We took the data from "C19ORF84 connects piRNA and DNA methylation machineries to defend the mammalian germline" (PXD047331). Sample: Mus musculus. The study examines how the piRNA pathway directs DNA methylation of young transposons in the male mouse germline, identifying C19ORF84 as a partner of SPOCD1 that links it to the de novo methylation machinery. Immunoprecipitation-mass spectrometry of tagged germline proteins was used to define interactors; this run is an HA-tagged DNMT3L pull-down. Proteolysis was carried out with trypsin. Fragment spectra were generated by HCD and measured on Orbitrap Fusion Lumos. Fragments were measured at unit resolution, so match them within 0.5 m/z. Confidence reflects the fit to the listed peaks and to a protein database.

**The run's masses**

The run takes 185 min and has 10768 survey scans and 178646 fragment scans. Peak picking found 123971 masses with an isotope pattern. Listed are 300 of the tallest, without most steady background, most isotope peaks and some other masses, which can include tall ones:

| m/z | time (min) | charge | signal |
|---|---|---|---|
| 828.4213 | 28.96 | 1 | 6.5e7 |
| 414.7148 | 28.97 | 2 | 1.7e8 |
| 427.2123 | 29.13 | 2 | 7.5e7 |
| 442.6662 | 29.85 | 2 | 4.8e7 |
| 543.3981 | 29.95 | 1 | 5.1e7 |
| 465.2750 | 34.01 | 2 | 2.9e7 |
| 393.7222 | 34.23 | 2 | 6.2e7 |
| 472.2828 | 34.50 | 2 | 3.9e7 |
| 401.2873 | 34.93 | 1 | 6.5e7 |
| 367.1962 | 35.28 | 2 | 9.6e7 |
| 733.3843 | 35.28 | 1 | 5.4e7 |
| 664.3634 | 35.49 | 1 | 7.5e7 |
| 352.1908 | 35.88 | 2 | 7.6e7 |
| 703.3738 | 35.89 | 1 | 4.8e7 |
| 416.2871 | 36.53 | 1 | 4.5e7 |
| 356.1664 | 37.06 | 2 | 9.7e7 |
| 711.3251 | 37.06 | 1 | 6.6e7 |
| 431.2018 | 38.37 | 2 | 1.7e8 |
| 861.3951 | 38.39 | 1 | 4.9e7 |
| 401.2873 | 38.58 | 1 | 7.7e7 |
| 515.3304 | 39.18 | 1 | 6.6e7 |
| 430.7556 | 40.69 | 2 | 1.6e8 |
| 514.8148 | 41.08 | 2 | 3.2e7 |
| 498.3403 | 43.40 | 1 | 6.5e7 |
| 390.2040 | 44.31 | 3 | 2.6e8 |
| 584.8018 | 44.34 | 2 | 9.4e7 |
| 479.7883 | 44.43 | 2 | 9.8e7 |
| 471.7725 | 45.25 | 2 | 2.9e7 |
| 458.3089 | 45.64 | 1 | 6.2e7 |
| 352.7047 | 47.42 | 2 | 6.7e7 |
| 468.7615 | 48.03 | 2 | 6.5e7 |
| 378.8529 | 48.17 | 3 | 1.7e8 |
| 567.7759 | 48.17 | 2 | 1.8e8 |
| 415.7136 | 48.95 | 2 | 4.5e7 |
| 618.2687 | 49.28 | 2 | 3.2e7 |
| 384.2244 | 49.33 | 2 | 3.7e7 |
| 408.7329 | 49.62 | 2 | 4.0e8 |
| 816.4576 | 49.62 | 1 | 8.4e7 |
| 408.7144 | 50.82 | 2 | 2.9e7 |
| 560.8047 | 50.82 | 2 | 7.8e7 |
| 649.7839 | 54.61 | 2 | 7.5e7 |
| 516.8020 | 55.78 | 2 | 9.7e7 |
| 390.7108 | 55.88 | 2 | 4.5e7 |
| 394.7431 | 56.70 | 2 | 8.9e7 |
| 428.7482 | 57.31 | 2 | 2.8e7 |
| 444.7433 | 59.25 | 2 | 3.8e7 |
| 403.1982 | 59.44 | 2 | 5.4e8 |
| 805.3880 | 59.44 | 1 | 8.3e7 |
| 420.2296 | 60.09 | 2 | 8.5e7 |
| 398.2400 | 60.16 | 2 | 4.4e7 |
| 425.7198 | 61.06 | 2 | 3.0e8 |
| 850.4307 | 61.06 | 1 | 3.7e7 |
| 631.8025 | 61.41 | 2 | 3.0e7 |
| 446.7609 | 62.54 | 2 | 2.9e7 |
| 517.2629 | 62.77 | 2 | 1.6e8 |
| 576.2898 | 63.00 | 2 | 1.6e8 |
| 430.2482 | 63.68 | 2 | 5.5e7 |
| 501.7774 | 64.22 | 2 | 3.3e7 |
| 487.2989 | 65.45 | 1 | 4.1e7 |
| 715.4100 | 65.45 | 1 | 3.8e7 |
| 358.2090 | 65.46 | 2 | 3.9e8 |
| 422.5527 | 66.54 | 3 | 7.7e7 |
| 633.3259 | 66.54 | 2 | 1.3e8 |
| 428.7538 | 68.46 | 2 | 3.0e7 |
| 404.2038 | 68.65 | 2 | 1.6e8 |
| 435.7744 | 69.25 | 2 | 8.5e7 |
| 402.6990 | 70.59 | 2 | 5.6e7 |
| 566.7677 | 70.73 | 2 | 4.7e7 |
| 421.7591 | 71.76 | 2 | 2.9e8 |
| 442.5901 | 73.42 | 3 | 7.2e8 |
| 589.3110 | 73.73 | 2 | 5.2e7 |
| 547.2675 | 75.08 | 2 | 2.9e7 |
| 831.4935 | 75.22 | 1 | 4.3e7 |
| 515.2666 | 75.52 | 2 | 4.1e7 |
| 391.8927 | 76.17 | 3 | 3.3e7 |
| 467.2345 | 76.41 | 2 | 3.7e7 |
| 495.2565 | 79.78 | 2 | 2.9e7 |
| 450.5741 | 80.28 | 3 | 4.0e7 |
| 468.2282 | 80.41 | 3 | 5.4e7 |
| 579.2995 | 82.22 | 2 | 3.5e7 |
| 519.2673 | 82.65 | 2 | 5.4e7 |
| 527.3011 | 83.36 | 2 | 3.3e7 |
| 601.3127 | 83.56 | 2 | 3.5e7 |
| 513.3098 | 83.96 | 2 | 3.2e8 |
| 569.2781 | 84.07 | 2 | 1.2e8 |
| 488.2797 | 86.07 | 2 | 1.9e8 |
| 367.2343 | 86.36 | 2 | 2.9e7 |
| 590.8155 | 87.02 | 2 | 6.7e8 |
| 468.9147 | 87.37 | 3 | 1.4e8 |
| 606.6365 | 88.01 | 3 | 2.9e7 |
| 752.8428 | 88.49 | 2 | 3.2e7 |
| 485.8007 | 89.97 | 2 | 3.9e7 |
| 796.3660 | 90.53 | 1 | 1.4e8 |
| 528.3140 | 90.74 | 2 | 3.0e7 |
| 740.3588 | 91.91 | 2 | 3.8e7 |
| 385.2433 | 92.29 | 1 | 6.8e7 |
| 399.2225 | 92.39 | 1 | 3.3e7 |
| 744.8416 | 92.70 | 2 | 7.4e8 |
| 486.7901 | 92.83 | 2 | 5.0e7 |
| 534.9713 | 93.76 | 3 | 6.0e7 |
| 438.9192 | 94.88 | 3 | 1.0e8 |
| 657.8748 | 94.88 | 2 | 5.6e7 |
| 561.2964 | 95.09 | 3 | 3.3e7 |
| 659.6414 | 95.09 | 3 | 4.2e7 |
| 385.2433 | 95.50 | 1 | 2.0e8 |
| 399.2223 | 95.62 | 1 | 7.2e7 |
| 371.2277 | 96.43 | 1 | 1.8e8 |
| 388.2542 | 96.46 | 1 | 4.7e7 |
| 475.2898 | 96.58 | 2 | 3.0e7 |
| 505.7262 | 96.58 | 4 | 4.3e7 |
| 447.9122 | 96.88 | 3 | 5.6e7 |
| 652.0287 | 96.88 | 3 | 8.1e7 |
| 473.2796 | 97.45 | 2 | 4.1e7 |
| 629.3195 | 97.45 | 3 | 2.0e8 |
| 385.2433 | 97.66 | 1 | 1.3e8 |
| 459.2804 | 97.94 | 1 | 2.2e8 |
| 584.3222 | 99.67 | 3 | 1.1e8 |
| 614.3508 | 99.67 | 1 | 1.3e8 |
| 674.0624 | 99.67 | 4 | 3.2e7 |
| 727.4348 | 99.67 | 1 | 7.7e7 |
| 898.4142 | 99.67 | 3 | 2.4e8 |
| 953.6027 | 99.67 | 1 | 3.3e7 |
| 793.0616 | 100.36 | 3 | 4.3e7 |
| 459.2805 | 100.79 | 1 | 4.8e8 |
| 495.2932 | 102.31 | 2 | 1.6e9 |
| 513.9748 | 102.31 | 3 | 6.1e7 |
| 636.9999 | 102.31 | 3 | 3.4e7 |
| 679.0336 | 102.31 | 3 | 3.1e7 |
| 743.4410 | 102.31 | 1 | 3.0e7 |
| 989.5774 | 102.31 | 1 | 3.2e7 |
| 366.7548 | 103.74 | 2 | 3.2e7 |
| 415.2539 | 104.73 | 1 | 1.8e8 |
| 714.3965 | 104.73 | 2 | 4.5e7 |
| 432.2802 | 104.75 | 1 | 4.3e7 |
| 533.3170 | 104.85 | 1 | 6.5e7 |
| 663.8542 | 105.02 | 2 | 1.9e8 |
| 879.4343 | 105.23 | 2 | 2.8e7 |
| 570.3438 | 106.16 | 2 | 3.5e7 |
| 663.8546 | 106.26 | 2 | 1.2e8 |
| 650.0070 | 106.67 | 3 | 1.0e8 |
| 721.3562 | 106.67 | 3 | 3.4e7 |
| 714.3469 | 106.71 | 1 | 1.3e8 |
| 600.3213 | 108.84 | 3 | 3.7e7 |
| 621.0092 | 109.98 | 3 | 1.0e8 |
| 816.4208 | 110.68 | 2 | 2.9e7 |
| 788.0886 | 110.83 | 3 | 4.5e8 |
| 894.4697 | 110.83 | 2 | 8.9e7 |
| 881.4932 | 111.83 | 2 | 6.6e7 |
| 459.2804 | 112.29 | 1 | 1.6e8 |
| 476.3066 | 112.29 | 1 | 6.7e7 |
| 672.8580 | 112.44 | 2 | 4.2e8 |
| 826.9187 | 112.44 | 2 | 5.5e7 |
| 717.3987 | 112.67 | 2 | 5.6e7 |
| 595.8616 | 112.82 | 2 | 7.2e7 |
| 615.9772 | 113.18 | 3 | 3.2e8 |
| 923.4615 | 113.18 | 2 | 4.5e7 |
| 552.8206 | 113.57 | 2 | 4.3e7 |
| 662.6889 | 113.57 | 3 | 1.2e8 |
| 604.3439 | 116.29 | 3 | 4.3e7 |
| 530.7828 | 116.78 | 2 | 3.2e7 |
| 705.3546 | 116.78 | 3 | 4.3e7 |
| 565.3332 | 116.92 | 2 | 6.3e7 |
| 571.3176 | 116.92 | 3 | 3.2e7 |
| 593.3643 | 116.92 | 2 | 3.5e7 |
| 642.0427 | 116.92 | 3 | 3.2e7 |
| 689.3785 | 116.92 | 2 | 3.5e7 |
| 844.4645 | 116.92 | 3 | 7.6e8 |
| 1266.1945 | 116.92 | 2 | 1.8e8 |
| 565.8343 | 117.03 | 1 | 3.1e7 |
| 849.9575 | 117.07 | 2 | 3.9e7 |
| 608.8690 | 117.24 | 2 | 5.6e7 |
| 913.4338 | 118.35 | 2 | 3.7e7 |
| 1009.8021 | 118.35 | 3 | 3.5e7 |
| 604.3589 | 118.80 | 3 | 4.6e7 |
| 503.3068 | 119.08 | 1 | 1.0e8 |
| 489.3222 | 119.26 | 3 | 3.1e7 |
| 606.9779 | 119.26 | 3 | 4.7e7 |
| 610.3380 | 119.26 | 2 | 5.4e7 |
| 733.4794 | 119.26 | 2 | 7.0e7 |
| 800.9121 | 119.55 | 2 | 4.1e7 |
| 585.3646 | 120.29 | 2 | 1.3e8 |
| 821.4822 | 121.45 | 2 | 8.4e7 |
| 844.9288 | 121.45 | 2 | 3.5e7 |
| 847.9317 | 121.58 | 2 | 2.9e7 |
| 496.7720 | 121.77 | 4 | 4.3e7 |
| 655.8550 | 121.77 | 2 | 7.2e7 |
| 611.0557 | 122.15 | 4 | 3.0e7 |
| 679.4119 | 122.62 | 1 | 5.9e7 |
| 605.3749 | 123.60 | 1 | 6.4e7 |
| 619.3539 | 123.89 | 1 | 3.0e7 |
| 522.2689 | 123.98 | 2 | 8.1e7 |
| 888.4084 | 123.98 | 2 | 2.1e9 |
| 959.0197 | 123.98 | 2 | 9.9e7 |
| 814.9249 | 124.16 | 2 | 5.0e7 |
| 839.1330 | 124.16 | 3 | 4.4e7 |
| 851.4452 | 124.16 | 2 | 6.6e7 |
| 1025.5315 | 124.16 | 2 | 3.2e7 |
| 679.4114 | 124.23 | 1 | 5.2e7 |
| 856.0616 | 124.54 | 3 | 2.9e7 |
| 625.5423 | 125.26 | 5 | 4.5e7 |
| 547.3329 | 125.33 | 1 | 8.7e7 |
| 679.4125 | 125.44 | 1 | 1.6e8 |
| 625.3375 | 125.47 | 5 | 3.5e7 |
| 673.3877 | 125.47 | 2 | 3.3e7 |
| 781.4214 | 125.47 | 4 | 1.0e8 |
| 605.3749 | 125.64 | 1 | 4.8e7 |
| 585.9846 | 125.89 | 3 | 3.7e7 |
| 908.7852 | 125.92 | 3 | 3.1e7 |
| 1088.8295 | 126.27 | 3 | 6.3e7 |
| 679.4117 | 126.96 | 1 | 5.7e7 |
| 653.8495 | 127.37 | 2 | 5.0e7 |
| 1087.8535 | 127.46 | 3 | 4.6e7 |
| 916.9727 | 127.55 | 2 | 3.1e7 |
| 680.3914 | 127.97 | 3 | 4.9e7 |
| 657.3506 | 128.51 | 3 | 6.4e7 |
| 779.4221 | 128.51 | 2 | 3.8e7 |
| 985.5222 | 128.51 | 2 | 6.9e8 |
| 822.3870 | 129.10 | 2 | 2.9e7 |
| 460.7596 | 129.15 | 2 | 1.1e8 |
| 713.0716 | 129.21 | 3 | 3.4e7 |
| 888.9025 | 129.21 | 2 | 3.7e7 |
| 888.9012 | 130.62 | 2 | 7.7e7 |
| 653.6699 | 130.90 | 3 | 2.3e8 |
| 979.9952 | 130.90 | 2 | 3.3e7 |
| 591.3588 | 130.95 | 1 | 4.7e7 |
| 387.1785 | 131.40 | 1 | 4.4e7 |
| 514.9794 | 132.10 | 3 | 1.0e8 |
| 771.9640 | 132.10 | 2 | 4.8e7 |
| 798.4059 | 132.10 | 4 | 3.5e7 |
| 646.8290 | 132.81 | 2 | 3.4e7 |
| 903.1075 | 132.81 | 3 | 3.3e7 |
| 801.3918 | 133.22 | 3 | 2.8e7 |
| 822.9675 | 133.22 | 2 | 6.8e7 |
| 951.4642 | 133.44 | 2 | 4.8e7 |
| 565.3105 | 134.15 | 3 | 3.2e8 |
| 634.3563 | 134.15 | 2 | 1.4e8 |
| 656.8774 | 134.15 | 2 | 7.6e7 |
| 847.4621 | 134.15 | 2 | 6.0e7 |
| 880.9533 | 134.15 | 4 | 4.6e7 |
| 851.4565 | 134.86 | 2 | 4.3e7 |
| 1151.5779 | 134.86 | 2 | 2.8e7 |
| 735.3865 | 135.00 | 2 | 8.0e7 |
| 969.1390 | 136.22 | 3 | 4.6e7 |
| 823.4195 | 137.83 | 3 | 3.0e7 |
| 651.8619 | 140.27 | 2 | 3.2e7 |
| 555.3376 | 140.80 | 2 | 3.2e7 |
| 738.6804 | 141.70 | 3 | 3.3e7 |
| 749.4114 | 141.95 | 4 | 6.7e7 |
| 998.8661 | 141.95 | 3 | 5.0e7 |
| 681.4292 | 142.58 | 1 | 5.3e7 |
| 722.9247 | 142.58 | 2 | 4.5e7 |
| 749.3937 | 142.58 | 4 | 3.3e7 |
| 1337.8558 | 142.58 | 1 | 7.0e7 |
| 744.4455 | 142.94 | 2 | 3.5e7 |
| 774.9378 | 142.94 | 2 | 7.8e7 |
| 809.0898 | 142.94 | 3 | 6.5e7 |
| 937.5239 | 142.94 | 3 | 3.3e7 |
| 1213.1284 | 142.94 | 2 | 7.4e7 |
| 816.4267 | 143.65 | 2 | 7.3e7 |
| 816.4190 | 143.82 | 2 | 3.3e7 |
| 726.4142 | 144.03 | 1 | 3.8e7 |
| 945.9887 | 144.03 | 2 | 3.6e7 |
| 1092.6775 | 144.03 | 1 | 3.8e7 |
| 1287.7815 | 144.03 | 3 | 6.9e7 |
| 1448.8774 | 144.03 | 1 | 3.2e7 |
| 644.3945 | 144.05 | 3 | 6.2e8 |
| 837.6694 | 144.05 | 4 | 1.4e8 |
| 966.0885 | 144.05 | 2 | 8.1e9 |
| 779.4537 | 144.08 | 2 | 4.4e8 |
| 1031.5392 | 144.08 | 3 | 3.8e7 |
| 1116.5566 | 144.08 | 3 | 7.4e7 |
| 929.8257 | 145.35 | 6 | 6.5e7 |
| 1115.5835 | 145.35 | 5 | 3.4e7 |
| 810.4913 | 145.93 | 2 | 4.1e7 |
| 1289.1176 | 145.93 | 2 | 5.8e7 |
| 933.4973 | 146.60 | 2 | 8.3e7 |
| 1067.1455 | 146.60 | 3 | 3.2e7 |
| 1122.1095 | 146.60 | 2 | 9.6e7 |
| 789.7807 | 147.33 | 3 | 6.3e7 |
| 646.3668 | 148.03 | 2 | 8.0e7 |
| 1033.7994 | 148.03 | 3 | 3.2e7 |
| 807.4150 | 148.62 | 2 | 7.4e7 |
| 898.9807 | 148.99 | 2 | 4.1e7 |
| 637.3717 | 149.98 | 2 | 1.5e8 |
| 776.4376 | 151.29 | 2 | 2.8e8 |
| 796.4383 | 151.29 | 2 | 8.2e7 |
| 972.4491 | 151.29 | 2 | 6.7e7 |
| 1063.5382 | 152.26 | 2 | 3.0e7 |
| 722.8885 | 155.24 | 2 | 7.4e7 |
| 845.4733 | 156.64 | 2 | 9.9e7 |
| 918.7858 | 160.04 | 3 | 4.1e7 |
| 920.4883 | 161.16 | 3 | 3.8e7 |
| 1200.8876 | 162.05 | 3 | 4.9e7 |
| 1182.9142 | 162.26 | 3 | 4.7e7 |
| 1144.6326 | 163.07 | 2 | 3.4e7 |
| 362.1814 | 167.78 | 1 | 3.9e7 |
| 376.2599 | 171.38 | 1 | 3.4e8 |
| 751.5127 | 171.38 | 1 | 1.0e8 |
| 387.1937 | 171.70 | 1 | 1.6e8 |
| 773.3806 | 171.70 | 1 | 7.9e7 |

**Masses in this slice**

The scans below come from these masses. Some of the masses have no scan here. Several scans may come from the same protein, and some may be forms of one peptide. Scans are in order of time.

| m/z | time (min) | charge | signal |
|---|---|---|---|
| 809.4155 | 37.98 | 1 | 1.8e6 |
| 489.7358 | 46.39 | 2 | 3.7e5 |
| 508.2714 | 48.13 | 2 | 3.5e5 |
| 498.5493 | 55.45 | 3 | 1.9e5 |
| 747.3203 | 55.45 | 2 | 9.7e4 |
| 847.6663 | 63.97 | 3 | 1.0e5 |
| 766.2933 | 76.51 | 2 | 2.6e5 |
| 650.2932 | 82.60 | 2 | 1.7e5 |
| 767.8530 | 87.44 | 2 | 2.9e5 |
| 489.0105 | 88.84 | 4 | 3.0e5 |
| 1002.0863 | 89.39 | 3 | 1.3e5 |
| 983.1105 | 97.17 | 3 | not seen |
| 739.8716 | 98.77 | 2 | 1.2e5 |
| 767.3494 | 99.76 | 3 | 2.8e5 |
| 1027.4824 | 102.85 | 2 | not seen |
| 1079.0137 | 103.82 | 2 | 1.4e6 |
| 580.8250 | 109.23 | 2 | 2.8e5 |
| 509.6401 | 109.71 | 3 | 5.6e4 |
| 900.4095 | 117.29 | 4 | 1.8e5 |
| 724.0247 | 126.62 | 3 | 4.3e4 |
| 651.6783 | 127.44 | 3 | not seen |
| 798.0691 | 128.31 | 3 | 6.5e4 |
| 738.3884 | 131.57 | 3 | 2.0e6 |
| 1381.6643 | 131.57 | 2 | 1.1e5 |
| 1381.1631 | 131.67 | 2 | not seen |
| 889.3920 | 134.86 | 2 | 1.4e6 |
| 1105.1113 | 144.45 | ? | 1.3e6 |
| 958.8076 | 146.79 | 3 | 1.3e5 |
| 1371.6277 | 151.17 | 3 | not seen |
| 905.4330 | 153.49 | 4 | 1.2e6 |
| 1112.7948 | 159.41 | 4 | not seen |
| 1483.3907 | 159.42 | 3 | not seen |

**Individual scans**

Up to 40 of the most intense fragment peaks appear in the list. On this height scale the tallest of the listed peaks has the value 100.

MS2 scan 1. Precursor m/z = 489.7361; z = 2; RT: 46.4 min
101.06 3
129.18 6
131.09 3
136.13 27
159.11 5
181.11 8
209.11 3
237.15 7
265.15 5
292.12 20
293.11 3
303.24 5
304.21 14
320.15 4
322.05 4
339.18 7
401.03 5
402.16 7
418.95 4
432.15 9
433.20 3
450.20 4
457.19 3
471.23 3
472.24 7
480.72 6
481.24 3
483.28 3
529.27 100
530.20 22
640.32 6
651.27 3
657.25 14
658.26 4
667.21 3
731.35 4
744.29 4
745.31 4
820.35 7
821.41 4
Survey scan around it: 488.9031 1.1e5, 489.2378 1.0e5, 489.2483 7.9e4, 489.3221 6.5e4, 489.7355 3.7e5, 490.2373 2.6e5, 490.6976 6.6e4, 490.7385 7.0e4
Candidates:
- GTYQPEAGR 99%
Fragment assignments: y5+ = 529.27, imm. Y = 136.13, b3-H2O+ = 304.21, y6+ = 657.25, y4+ or b4-H2O+ = 432.15, y7+ = 820.35, y6-NH3+ = 640.32, precursor-H2O++ = 480.72, y3+ = 303.24, y5++ = 265.15, b2+ = 159.11, b4+ = 450.20, y7+ M+1 = 821.41, b3+ = 322.05, a2+ = 131.09

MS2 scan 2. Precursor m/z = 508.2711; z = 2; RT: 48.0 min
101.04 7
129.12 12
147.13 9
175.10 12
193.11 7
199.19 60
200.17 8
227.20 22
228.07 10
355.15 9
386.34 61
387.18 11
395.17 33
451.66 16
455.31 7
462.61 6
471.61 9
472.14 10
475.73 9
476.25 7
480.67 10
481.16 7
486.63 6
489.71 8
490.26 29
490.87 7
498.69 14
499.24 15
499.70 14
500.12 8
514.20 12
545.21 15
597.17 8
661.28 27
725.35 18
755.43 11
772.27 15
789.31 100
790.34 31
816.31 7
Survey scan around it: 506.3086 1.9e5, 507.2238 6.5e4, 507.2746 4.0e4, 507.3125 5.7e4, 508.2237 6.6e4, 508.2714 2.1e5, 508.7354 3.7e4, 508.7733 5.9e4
Candidates:
- LIQM[+15.9949]QPNR 99%
Fragment assignments: y6+ = 789.31, y3+ = 386.34, a2+ = 199.19, y6++ = 395.17, y6+ M+1 = 790.34, y5+ = 661.28, b2+ = 227.20, y7++ = 451.66, precursor-H2O++ = 499.24, y1+ = 175.10, y4+ = 514.20, y3+ M+1 = 387.18, b3+ = 355.15

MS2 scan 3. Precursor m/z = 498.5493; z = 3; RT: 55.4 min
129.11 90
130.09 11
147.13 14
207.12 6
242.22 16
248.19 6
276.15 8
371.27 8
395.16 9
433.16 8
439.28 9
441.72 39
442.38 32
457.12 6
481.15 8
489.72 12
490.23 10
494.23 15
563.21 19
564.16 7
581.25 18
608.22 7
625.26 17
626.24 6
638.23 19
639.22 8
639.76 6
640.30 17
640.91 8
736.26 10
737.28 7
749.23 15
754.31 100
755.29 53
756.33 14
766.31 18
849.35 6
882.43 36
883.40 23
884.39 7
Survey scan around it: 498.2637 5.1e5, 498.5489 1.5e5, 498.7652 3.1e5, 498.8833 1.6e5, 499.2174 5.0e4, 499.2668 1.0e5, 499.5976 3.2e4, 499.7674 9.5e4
Candidates:
- HEGAVSFQDC[+57.0215]DTK 99%
Fragment assignments: y1-H2O+ = 129.11, b6-H2O+ = 563.21, y5+ = 638.23, y6+ = 766.31, b6+ = 581.25, y6-NH3+ = 749.23, b5+ = 494.23, y1+ = 147.13, b4+ = 395.16, y5+ M+1 = 639.22, b6-H2O+ M+1 = 564.16, y2+ = 248.19, y7++ = 457.12

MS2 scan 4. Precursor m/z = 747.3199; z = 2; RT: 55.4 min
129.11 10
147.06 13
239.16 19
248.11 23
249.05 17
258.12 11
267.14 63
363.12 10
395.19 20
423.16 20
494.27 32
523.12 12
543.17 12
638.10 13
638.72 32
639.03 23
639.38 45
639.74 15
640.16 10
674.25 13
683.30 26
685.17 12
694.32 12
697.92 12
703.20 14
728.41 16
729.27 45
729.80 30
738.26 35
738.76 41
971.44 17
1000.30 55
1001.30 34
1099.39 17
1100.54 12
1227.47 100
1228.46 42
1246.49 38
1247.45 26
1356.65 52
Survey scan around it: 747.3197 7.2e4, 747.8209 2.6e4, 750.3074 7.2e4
The same neutral mass as scan 3, in a different charge state and at about the same time. Recurring here: scan 3's b4+, b5+, y1+, y2+ and y5+.
Candidates:
- HEGAVSFQDC[+57.0215]DTK 99%
Fragment assignments: y11+ = 1227.47, b2+ = 267.14, y8+ = 1000.30, y12+ = 1356.65, y11+ M+1 = 1228.46, precursor-H2O++ = 738.76, b11+ = 1246.49, y8+ M+1 = 1001.30, b5+ = 494.27, b11+ M+1 = 1247.45, y2+ = 248.11, b4+ = 395.19, a2+ = 239.16, b9+ = 971.44, y9+ = 1099.39, b7+ = 728.41, b12++ = 674.25, y1+ = 147.06, y5+ = 638.10, y4+ = 523.12, y9+ M+1 = 1100.54, y1-H2O+ = 129.11, y3+ = 363.12

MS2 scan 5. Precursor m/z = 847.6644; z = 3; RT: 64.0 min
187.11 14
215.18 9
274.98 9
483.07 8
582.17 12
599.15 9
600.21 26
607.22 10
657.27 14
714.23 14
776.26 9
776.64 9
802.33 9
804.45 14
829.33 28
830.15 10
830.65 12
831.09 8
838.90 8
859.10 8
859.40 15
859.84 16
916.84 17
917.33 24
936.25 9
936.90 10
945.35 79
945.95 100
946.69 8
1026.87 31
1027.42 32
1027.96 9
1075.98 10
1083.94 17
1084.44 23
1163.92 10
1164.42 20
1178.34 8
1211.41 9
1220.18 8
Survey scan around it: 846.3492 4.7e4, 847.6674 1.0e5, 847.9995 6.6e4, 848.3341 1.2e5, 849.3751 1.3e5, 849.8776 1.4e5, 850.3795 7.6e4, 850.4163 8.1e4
Candidates:
- LTC[+57.0215]NYGN[+0.9840]GGC[+57.0215]QHTC[+57.0215]DDTEQGPR 85%
- LTC[+57.0215]NYGNGGC[+57.0215]Q[+0.9840]HTC[+57.0215]DDTEQGPR 5%
The doubt is over which residue is modified.
Fragment assignments for the leading candidate: y17++ = 945.35, y18++ = 1026.87, y8+ = 917.33, y20++ = 1164.42, y16++ = 916.84, y19++ = 1083.94, y15++ = 859.40, a2+ = 187.11, y14++ = 830.65, y20+++ = 776.64, y7+ or y13++ = 802.33, b2+ = 215.18, y10+ = 1178.34

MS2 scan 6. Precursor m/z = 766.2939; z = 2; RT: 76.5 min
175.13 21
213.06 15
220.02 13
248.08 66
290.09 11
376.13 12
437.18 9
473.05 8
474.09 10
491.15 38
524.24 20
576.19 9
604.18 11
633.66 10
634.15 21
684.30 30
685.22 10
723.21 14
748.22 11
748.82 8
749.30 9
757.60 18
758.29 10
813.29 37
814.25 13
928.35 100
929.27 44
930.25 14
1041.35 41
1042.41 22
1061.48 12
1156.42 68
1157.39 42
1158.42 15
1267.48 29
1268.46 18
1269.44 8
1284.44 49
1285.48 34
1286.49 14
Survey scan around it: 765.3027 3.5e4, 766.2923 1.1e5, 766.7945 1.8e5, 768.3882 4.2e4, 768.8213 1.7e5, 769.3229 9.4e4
Candidates:
- SC[+57.0215]QDIDEC[+57.0215]SFDR 99%
Fragment assignments: y7+ = 928.35, y9+ = 1156.42, b2+ = 248.08, y10+ = 1284.44, y7+ M+1 = 929.27, y9+ M+1 = 1157.39, y8+ = 1041.35, b4+ = 491.15, y6+ = 813.29, y10+ M+1 = 1285.48, y5+ = 684.30, y10-NH3+ = 1267.48, y8+ M+1 = 1042.41, y1+ = 175.13, y4+ = 524.24, precursor-H2O++ = 757.60, y10-NH3+ M+1 = 1268.46, a2+ = 220.02, y6+ M+1 = 814.25, b3+ = 376.13, y2+ = 290.09, b5+ = 604.18, b4-NH3+ = 474.09, y5+ M+1 = 685.22, a5+ = 576.19, y3+ = 437.18, b4-H2O+ = 473.05

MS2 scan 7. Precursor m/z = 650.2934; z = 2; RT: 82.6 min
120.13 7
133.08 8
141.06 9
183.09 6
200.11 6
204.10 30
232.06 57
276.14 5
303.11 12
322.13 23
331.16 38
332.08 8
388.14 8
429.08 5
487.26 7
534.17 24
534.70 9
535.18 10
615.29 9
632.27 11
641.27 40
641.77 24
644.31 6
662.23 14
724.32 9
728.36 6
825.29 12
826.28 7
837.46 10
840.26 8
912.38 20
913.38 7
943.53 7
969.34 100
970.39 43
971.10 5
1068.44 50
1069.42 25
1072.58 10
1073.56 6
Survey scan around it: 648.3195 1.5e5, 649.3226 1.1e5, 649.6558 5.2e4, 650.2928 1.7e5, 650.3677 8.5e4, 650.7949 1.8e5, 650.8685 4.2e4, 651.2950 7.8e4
Candidates:
- C[+57.0215]AVGSYQPDFR 99%
Fragment assignments: y8+ = 969.34, b2+ = 232.06, y9+ = 1068.44, y8+ M+1 = 970.39, precursor-H2O++ = 641.27, b3+ = 331.16, a2+ = 204.10, y9+ M+1 = 1069.42, y4+ = 534.17, y2+ = 322.13, y7+ = 912.38, y5+ = 662.23, a3+ = 303.11, y6+ = 825.29, y9++ = 534.70, a1+ = 133.08, b4+ = 388.14, y6+ M+1 = 826.28, y7+ M+1 = 913.38, imm. F = 120.13, y5-H2O+ = 644.31

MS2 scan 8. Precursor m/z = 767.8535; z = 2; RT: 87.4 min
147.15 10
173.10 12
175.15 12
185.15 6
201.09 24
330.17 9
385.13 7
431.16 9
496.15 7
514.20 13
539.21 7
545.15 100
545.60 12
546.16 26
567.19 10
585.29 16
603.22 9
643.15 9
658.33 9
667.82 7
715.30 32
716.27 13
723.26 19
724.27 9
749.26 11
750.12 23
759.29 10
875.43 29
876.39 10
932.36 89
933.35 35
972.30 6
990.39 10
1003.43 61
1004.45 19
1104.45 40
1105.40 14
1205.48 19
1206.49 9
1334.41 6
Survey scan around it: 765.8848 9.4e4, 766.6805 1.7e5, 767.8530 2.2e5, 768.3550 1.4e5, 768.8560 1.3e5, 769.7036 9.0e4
Candidates:
- AEETTAGC[+57.0215]GLPC[+57.0215]LR 99%
Fragment assignments: y4+ = 545.15, y8+ = 932.36, y9+ = 1003.43, y10+ = 1104.45, y8+ M+1 = 933.35, y6+ = 715.30, y7+ = 875.43, b2+ = 201.09, y13-H2O++ = 723.26, y9+ M+1 = 1004.45, y11+ = 1205.48, b6-H2O+ = 585.29, y10+ M+1 = 1105.40, b5-H2O+ = 514.20, y6+ M+1 = 716.27, a2+ = 173.10, y1+ = 175.15, b10+ = 990.39, y7+ M+1 = 876.39, b4+ = 431.16, y11+ M+1 = 1206.49, b3+ = 330.17, y5+ = 658.33, b6+ = 603.22, y12++ = 667.82, b10-H2O+ = 972.30, y12+ = 1334.41

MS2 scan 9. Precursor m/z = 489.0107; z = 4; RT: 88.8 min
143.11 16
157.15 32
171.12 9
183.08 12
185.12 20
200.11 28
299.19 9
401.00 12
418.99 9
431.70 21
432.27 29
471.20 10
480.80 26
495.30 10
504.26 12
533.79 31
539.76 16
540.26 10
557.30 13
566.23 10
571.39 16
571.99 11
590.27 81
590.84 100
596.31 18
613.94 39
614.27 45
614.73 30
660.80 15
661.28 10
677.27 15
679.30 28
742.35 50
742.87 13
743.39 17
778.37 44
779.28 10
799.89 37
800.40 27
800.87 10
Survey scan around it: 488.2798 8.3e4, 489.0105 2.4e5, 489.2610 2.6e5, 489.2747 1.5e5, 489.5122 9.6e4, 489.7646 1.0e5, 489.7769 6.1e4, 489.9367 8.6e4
Candidates:
- LAGLDYELAHKPGLGAGDR 99%
Fragment assignments: y17+++ = 590.27, y8+ = 742.35, y18+++ = 614.27, y15++ = 799.89, a2+ or y1-H2O+ = 157.15, y15+++ = 533.79, b2+ = 185.12, y12++ = 596.31, y16+++ or y6-NH3+ = 571.39, y11++ = 539.76, y13++ = 660.80, y14++ = 742.87, y10++ = 504.26, y10-H2O++ or y14+++ = 495.30

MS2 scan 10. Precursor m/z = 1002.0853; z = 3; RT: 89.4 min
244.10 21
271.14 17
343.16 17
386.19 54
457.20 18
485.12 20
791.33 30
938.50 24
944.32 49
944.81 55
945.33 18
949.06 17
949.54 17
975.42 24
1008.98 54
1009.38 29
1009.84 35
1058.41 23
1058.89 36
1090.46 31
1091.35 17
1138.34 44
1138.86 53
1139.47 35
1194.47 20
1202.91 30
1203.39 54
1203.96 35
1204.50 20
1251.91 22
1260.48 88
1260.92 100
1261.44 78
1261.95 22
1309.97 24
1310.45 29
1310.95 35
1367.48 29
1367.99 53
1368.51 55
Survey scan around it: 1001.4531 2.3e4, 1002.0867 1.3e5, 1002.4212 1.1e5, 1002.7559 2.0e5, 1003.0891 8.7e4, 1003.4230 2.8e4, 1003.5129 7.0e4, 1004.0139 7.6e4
Candidates:
- AAQDVDEC[+57.0215]VEGTDNC[+57.0215]HIDAIC[+57.0215]QNTP[+15.9949]R 70%
- something else 30%
Fragment assignments: y21++ = 1260.92, y16++ = 944.81, b4+ = 386.19, y17++ = 1008.98, y23++ = 1367.99, y19++ = 1138.86, y18++ = 1058.89, y9+ = 1090.46, y6+ = 791.33, y20++ = 1202.91, y22++ = 1310.45, y8+ = 975.42, b5+ or y4-H2O+ = 485.12, y20-NH3++ or y20-H2O++ = 1194.47, a5+ = 457.20, y9+ M+1 = 1091.35, b17-H2O++ or y24-H2O+++ = 949.06, b3+ = 271.14

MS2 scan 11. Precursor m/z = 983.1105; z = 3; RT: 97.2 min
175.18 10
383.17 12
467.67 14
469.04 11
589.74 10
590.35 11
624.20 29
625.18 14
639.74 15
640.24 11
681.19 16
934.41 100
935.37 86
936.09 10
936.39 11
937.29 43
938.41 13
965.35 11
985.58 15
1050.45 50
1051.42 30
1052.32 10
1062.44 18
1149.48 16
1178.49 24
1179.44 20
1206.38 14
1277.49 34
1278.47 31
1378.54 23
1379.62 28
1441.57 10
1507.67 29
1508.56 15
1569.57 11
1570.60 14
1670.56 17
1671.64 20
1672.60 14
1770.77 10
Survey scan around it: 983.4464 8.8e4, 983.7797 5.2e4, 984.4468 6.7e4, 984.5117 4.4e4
Candidates:
- DHANDQQQIQVYEN[+0.9840]GGSQPNVSSQFR 95%
Fragment assignments: y8+ = 934.41, b9+ = 1050.45, b8+ = 937.29, b11+ = 1277.49, b11+ M+1 = 1278.47, b9+ M+1 = 1051.42, y14+ = 1507.67, y5+ = 624.20, b10+ = 1178.49, y13+ = 1378.54, b10+ M+1 = 1179.44, y15+ M+1 = 1671.64, y9+ = 1062.44, y15+ = 1670.56, b6+ = 681.19, y10+ = 1149.48, b11++ = 639.74, y14+ M+1 = 1508.56, y5+ M+1 = 625.18, y11+ or b22++ = 1206.38, y8++ = 467.67, b8+ M+1 = 938.41, b8++ = 469.04, b13+ = 1569.57, b10++ = 589.74, y1+ = 175.18

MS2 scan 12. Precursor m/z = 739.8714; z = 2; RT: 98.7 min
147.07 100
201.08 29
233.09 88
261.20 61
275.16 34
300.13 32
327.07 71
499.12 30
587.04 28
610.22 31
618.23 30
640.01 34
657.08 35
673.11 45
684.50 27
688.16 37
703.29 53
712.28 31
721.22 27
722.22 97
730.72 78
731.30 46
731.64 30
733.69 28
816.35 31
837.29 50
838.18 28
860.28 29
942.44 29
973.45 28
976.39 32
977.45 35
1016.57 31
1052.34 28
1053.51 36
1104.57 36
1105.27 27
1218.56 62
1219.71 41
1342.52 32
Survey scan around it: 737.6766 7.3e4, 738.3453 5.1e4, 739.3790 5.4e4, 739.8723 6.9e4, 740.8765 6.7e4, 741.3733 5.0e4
Candidates:
- M[+15.9949]LNQC[+57.0215]LESLVQK 99%
Fragment assignments: y1+ = 147.07, a2+ = 233.09, precursor-H2O++ = 730.72, y10+ = 1218.56, b2+ = 261.20, y6+ = 703.29, y10+ M+1 = 1219.71, y9+ = 1104.57, y2+ = 275.16, y8+ = 976.39, y7+ = 816.35, y10++ = 610.22, b9+ = 1105.27

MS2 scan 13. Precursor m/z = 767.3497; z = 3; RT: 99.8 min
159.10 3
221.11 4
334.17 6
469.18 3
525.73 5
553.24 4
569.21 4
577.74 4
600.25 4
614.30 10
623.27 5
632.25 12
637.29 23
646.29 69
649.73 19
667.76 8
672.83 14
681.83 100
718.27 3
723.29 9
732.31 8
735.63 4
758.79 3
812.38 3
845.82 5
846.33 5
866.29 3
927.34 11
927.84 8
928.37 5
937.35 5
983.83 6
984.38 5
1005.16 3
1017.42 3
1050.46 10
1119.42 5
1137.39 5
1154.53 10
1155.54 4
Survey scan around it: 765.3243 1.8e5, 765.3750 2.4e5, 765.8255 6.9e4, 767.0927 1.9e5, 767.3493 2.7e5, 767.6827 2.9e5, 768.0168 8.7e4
Candidates:
- GYLLYGVTHC[+57.0215]GDVDEC[+57.0215]SINK 90%
Fragment assignments: y16++ = 927.34, y6-H2O+ = 732.31, b3+ = 334.17, y17++ = 983.83, y15++ = 845.82, y10-NH3+ = 1119.42, b2+ = 221.11, y13-H2O++ = 758.79, b13++ = 718.27

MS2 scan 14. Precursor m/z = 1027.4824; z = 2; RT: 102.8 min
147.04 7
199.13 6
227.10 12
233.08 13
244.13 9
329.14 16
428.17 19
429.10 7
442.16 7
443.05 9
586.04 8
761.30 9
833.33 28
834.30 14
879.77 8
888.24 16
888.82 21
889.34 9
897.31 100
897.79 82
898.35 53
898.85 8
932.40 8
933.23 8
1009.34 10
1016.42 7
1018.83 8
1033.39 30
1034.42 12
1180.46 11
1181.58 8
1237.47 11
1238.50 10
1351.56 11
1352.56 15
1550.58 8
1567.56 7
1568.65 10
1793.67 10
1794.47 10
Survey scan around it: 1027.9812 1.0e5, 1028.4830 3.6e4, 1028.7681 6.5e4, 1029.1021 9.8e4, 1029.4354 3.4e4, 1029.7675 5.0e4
Candidates:
- FLPESENGFTVSC[+57.0215]GTPSPK 99%
Fragment assignments: y17++ = 897.31, y10+ = 1033.39, y8+ = 833.33, y4+ = 428.17, y8+ M+1 = 834.30, a2+ = 233.08, y10+ M+1 = 1034.42, y2-NH3+ = 227.10, y11+ = 1180.46, y12+ = 1237.47, y13+ = 1351.56, y17+ M+1 = 1794.47, y17+ = 1793.67, y12+ M+1 = 1238.50, y2+ = 244.13, y6+ = 586.04, y9+ = 932.40, y11+ M+1 = 1181.58, y15-NH3+ = 1550.58, y15+ = 1567.56, y4+ M+1 = 429.10, y1+ = 147.04, y10-NH3+ = 1016.42

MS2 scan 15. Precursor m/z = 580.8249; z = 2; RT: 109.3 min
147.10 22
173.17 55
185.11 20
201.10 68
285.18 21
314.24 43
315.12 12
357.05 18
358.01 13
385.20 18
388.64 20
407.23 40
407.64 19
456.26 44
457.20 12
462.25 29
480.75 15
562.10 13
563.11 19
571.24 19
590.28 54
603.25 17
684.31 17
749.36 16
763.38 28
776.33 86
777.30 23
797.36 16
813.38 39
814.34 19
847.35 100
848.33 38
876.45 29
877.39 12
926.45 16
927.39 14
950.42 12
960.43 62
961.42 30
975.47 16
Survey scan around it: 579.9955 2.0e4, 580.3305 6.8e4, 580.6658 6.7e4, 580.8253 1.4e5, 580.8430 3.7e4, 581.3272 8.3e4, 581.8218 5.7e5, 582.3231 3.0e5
Candidates:
- SLLAWQSLSR 85%
- something else 15%
Fragment assignments: y7+ = 847.35, y6+ = 776.33, b2+ = 201.10, y8+ = 960.43, a2+ = 173.17, y5+ = 590.28, b3+ = 314.24, y7+ M+1 = 848.33, y8+ M+1 = 961.42, y4+ = 462.25, y6+ M+1 = 777.30, y6++ = 388.64, b5+ = 571.24, b4+ = 385.20, y8++ = 480.75

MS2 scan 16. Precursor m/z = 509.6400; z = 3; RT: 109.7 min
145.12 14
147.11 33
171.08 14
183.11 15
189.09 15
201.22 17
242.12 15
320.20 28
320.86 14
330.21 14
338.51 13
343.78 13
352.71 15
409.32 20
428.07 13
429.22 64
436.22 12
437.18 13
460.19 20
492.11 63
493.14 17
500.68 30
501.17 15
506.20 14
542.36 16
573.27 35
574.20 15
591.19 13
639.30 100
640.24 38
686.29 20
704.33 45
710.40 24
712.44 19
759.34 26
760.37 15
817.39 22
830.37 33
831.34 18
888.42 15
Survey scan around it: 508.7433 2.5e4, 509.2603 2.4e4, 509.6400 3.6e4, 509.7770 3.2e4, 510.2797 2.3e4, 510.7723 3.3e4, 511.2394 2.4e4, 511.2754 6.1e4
Candidates:
- VHGPLSLLAPLPGAGK 90%
Fragment assignments: y7+ = 639.30, y5+ = 429.22, b7+ = 704.33, y7+ M+1 = 640.24, b6-H2O+ = 573.27, y1+ = 147.11, y7++ = 320.20, y8+ = 710.40, b8+ = 817.39, b8++ = 409.32, b7-H2O+ = 686.29, y6+ = 542.36, b6-H2O+ M+1 = 574.20, b7++ = 352.71, b9+ = 888.42, b6+ = 591.19

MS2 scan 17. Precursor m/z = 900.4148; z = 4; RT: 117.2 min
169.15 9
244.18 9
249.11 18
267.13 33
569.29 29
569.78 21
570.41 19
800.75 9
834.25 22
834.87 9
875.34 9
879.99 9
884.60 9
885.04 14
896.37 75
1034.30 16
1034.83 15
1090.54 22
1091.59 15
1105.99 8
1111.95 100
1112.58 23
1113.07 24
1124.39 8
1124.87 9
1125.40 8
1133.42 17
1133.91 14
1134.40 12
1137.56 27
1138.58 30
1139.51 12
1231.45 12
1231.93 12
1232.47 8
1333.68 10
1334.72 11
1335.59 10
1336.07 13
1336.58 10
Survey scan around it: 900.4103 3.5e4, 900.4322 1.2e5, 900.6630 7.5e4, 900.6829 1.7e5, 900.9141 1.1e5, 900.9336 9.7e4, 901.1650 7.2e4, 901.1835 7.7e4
Candidates: no peptide assigned

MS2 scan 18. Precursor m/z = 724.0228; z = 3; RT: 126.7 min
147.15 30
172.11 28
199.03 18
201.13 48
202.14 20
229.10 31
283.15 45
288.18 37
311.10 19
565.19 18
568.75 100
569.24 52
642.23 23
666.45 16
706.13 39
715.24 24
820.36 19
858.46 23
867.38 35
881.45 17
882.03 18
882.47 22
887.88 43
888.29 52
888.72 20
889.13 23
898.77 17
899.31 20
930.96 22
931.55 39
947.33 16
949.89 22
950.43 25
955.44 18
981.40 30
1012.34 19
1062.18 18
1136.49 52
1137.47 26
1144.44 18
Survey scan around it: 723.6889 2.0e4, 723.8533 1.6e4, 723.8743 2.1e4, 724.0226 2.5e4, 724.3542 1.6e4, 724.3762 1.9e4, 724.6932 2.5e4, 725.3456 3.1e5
Candidates: unidentified

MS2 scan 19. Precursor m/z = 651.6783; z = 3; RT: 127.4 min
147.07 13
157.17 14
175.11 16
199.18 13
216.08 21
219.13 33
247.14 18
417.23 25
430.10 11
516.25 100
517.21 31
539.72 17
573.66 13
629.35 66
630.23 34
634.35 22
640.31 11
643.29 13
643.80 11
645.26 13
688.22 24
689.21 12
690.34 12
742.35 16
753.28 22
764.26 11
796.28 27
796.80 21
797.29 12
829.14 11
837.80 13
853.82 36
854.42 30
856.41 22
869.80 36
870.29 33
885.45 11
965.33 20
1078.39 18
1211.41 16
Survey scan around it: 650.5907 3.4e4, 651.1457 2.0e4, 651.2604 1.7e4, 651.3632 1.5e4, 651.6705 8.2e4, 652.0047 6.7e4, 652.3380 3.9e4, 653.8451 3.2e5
Candidates:
- LAGLDYELAHKPGLGAGDR 90%
Fragment assignments: y9+ = 870.29, y16++ = 856.41, y11+ = 1078.39, y11++ = 539.72, y1+ = 175.11, y8+ or y14++ = 742.35, b11+ = 1211.41, y7+ = 645.26, y17++ = 885.45

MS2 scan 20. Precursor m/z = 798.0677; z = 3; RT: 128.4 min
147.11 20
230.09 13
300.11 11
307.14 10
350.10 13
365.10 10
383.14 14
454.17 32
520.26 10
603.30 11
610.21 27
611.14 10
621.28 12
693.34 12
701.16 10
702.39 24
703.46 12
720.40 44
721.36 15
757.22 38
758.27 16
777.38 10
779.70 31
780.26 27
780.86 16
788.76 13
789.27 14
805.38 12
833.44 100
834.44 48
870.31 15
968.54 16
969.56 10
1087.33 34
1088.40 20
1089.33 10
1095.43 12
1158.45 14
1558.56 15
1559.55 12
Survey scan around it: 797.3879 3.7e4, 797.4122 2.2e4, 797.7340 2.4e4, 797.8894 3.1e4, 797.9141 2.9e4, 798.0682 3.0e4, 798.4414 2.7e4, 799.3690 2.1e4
Candidates:
- HLVGLTVIPDSTAGC[+57.0215]IFGVM[+15.9949]C[+57.0215]K picked at isotope +1 99%
Fragment assignments: b8+ = 833.44, b8+ M+1 = 834.44, b7+ = 720.40, y6+ = 757.22, y9+ = 1087.33, y3+ = 454.17, y14++ = 779.70, y5+ = 610.21, b7-H2O+ = 702.39, y9+ M+1 = 1088.40, y1+ = 147.11, y6+ M+1 = 758.27, y14+ = 1558.56, y7+ = 870.31, b7+ M+1 = 721.36, y10+ = 1158.45, b3+ = 350.10, b6+ = 621.28, b7-H2O+ M+1 = 703.46, a8+ = 805.38, y14+ M+1 = 1559.55, b6-H2O+ = 603.30, y2+ = 307.14, y5+ M+1 = 611.14, b5+ = 520.26

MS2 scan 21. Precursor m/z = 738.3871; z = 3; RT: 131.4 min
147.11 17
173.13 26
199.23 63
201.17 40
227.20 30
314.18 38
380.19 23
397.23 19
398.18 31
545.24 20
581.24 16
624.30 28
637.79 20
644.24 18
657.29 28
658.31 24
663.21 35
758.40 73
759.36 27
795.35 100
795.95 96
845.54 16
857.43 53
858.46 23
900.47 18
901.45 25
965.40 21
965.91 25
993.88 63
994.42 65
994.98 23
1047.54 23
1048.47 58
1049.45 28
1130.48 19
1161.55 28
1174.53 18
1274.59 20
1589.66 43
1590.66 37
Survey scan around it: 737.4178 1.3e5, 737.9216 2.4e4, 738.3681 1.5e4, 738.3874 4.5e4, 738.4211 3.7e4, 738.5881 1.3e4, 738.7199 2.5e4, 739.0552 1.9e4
Candidates:
- ILGPGSVPC[+57.0215]SDC[+57.0215]LVTFIHLK 90%
Fragment assignments: y13++ = 795.35, y6+ = 758.40, y18++ = 994.42, y3++ or a2+ = 199.23, y7+ = 857.43, y13+ = 1589.66, y13+ M+1 = 1590.66, y18+++ = 663.21, b2+ = 227.20, b7+ = 624.30, y5+ = 657.29, y6+ M+1 = 759.36, y17++ = 965.91, y7+ M+1 = 858.46, y3-NH3+ = 380.19, y9+ = 1130.48, y3+ = 397.23, y17+++ = 644.24, y1+ = 147.11

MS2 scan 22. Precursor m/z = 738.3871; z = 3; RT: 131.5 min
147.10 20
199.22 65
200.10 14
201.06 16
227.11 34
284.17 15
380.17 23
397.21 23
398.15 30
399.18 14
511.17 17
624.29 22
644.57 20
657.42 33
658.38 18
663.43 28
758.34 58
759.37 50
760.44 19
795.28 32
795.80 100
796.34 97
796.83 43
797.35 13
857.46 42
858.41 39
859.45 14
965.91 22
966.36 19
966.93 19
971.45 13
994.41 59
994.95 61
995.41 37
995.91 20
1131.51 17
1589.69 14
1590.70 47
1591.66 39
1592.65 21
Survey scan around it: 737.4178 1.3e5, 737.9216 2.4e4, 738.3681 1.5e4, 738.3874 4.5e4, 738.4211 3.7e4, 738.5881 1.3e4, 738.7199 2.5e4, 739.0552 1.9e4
Same precursor as scan 21 and at about the same time. Recurring here: that scan's y3+, y5+, y6+, y7+, y13+, y13++, y17++ and y18++.
Candidates:
- ILGPGSVPC[+57.0215]SDC[+57.0215]LVTFIHLK 90%
Fragment assignments: y13++ = 795.80, a2+ or y3++ = 199.22, y18++ = 994.41, y6+ = 758.34, y7+ = 857.46, b2+ = 227.11, y5+ = 657.42, y3-NH3+ or y6++ = 380.17, y3+ = 397.21, y17++ = 965.91, b7+ = 624.29, y1+ = 147.10, y5+ M+1 = 658.38, b3+ = 284.17, y13+ = 1589.69

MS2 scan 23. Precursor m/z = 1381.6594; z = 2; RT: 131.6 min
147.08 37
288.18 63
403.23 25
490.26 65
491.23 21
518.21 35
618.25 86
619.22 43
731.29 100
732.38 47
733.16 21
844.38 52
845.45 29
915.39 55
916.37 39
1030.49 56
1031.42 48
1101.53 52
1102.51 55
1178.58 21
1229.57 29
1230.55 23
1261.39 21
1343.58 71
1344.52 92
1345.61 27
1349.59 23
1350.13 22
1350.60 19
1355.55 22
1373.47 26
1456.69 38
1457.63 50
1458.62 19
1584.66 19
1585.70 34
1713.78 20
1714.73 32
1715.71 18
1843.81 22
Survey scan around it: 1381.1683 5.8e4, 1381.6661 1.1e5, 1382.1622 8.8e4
Candidates:
- LQM[+15.9949]EAGLC[+57.0215]EEQLNQADALLQSDIR picked at isotope +1 70%
- LQM[+15.9949]EAGLC[+57.0215]EEQLN[+0.9840]QADALLQSDIR 5%
- something else 25%
Deamidation and a 13C precursor both add about 1 Da.
Fragment assignments for the leading candidate: y6+ = 731.29, y5+ = 618.25, y12+ = 1343.58, y4+ = 490.26, y2+ = 288.18, y9+ = 1030.49, y8+ = 915.39, y7+ = 844.38, y10+ = 1101.53, y6+ M+1 = 732.38, y5+ M+1 = 619.22, y8+ M+1 = 916.37, y13+ = 1456.69, b4+ = 518.21, y11+ = 1229.57, y7+ M+1 = 845.45, y3+ = 403.23, y11+ M+1 = 1230.55, y4+ M+1 = 491.23, y15+ = 1713.78, y14+ = 1584.66

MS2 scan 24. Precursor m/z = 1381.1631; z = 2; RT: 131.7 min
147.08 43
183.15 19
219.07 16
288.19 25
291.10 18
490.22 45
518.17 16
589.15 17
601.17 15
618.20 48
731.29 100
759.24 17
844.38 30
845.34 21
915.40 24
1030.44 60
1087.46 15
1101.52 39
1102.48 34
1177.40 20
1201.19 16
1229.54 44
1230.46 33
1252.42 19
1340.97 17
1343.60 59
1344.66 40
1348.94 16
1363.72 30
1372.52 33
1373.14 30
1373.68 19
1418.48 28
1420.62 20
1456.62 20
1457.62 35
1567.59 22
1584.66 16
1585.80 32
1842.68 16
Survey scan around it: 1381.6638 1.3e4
Candidates:
- LQM[+15.9949]EAGLC[+57.0215]EEQLNQADALLQSDIR 99%
Fragment assignments: y6+ = 731.29, y9+ = 1030.44, y12+ = 1343.60, y5+ = 618.20, y4+ = 490.22, y11+ = 1229.54, y12+ M+1 = 1344.66, y10+ = 1101.52, y10+ M+1 = 1102.48, precursor-H2O++ = 1372.52, y11+ M+1 = 1230.46, y7+ = 844.38, precursor-NH3++ = 1373.14, b12+ = 1418.48, y2+ = 288.19, y8+ = 915.40, y7+ M+1 = 845.34, y13+ = 1456.62, b10+ = 1177.40, b5+ = 589.15, b7+ = 759.24, y14+ = 1584.66, y16+ = 1842.68, b4+ = 518.17, y19++ = 1087.46, y5-NH3+ = 601.17

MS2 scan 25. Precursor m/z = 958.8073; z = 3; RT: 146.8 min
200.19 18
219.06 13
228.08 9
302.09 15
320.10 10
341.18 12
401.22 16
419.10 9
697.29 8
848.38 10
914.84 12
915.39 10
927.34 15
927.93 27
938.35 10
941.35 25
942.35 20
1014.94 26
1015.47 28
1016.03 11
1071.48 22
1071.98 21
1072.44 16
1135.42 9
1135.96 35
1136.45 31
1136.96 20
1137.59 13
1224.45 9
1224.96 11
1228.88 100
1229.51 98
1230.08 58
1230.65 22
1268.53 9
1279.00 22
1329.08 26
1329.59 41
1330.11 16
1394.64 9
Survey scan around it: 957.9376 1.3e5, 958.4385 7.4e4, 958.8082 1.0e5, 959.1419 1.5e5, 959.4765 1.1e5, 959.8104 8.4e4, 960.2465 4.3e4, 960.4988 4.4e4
Candidates:
- AM[+15.9949]TVWELISSEYFTEEQRQELLR 90%
Fragment assignments: y19++ = 1228.88, y18++ = 1135.96, y21++ = 1329.08, y16++ = 1014.94, y8+ = 1071.48, y3+ = 401.22, b3-H2O+ = 302.09, b2+ = 219.06, y14++ = 914.84, b3+ = 320.10, b4+ = 419.10

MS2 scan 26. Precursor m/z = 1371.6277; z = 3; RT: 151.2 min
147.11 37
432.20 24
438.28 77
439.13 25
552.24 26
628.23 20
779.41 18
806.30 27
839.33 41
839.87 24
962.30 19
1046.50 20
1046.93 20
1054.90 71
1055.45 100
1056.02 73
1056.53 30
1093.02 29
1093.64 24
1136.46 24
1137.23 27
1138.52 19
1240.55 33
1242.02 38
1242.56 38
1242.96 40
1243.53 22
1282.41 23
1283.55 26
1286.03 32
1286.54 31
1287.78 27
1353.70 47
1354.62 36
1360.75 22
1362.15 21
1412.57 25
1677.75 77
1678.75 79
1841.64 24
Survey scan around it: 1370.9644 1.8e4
Candidates:
- QC[+57.0215]GGELGEFTGYIESPNYPGNYPAGVEC[+57.0215]VWNINPPPK picked at isotope +2 65%
- QC[+57.0215]GGELGEFTGYIESPNYPGN[+0.9840]YPAGVEC[+57.0215]VWNINPPPK picked at isotope +1 15%
- QC[+57.0215]GGELGEFTGYIESPN[+0.9840]YPGNYPAGVEC[+57.0215]VWNINPPPK picked at isotope +1 5%
- something else 15%
Deamidation and a 13C precursor both add about 1 Da.
Fragment assignments for the leading candidate: y19++ = 1055.45, y15+ M+1 = 1678.75, y4+ = 438.28, y15+ = 1677.75, y11+ = 1353.70, y15++ = 839.33, y22++ = 1242.02, y1+ = 147.11, y11+ M+1 = 1354.62, y23++ = 1286.03, y5+ = 552.24, b13+ = 1412.57, y4+ M+1 = 439.13, b11+ = 1136.46, b12-NH3+ = 1282.41, b6-NH3+ = 628.23, y7+ = 779.41

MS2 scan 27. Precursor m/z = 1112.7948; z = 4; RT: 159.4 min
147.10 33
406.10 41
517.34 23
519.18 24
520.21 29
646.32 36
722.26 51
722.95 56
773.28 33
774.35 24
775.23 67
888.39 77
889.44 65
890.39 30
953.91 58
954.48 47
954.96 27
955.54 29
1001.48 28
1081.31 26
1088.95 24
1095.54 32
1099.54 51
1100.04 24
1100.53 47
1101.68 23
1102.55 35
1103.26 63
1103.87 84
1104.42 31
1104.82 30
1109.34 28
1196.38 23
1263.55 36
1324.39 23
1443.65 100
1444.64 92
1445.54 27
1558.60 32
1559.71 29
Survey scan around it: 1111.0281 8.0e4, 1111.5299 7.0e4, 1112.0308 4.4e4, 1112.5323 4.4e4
Candidates:
- AKEVSEFQEEGM[+15.9949]NAINLPLSPISFELDPEDTLLEENEVR 90%
Fragment assignments: y12+ = 1443.65, y12+ M+1 = 1444.64, y7+ = 888.39, y6+ = 775.23, b17++ = 953.91, y12++ = 722.26, y5+ = 646.32, y9+ = 1102.55, y13+ = 1558.60, y13+ M+1 = 1559.71, y8+ = 1001.48, b24++ = 1324.39, y4+ = 517.34

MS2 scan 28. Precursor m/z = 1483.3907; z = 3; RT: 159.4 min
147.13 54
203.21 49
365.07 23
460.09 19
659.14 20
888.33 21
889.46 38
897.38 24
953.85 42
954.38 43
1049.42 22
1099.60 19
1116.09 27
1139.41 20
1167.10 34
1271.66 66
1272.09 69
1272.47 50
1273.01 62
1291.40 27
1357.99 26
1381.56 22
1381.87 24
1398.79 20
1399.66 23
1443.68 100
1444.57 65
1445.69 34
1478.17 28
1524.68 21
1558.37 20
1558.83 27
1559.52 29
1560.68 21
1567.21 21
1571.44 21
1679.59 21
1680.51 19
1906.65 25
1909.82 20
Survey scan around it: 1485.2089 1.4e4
Same neutral mass as scan 27, in a different charge state and at about the same time. The peaks in common include scan 27's b17++, y7+, y12+ and y13+.
Candidates:
- AKEVSEFQEEGM[+15.9949]NAINLPLSPISFELDPEDTLLEENEVR 60%
- something else 40%
Fragment assignments: y12+ = 1443.68, y22++ = 1272.09, y12+ M+1 = 1444.57, b17++ = 954.38, y13+ = 1558.83, b16++ = 897.38, b12+ = 1381.87, y7+ = 888.33, b15+ = 1679.59, b8++ = 460.09, b15+ M+1 = 1680.51

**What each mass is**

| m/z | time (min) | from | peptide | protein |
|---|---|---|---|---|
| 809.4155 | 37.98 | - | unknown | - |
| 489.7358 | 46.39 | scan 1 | GTYQPEAGR | Scube3 |
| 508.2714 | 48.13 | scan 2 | LIQM[+15.9949]QPNR | Tex10 |
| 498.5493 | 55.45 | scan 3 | HEGAVSFQDC[+57.0215]DTK | Scube3 |
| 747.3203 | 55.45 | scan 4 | HEGAVSFQDC[+57.0215]DTK | Scube3 |
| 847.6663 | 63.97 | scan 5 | LTC[+57.0215]NYGN[+0.9840]GGC[+57.0215]QHTC[+57.0215]DDTEQGPR (site uncertain) | Scube3 |
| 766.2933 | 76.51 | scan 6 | SC[+57.0215]QDIDEC[+57.0215]SFDR | Scube3 |
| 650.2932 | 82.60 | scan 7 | C[+57.0215]AVGSYQPDFR | Scube3 |
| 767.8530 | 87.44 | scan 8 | AEETTAGC[+57.0215]GLPC[+57.0215]LR | Scube3 |
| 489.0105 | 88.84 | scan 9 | LAGLDYELAHKPGLGAGDR | Scube3 |
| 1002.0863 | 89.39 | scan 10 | AAQDVDEC[+57.0215]VEGTDNC[+57.0215]HIDAIC[+57.0215]QNTP[+15.9949]R (uncertain) | Scube3, if the peptide is right |
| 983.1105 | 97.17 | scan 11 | DHANDQQQIQVYEN[+0.9840]GGSQPNVSSQFR | Tex10 |
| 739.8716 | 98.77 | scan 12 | M[+15.9949]LNQC[+57.0215]LESLVQK | Ints6 (or a close relative) |
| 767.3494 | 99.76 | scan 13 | GYLLYGVTHC[+57.0215]GDVDEC[+57.0215]SINK | Scube3 |
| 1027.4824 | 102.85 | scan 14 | FLPESENGFTVSC[+57.0215]GTPSPK | Scube3 |
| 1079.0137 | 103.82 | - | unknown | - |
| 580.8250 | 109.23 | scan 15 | SLLAWQSLSR | Plec |
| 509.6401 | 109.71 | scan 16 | VHGPLSLLAPLPGAGK | Znf579 |
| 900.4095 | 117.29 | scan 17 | unknown | - |
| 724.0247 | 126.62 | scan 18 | unknown | - |
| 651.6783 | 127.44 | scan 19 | LAGLDYELAHKPGLGAGDR | Scube3 |
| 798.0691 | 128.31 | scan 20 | HLVGLTVIPDSTAGC[+57.0215]IFGVM[+15.9949]C[+57.0215]K picked at isotope +1 | Tex10 |
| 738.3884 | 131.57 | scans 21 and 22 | ILGPGSVPC[+57.0215]SDC[+57.0215]LVTFIHLK | Scube3 |
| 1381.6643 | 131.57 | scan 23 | LQM[+15.9949]EAGLC[+57.0215]EEQLNQADALLQSDIR picked at isotope +1 (uncertain) | Plec, if the peptide is right |
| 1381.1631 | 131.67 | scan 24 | LQM[+15.9949]EAGLC[+57.0215]EEQLNQADALLQSDIR | Plec |
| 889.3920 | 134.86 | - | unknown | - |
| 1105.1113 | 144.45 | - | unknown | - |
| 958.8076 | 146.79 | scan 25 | AM[+15.9949]TVWELISSEYFTEEQRQELLR | Plec |
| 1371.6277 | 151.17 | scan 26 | QC[+57.0215]GGELGEFTGYIESPNYPGNYPAGVEC[+57.0215]VWNINPPPK picked at isotope +2 (uncertain) | Scube3 |
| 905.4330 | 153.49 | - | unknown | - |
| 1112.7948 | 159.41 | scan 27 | AKEVSEFQEEGM[+15.9949]NAINLPLSPISFELDPEDTLLEENEVR | Parva |
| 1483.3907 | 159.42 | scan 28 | AKEVSEFQEEGM[+15.9949]NAINLPLSPISFELDPEDTLLEENEVR (uncertain) | Parva, if the peptide is right |

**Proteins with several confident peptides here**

- Scans 1, 3, 4, 5, 6, 7, 8, 9, 13, 14, 19, 21, 22 and 26: 11 peptides of Signal peptide, CUB and EGF-like domain-containing protein 3 (Scube3, Q66PY1). These scans cover residues 199-220, 315-326, 346-365, 435-453, 508-527, 560-573, 600-618, 712-720, 734-746, 765-775 and 803-839 of its 993 residues. Scan 10 may belong here too.
- Scans 2, 11 and 20: 3 peptides of Testis-expressed protein 10 (Tex10, Q3URQ0). These scans cover residues 271-296, 488-495 and 759-780 of its 928 residues.
- Scans 15, 24 and 25: 3 peptides of Plectin (Plec, Q9QXS1). These scans cover residues 549-572, 1037-1046 and 3394-3416 of its 4691 residues. Scan 23 may belong here too.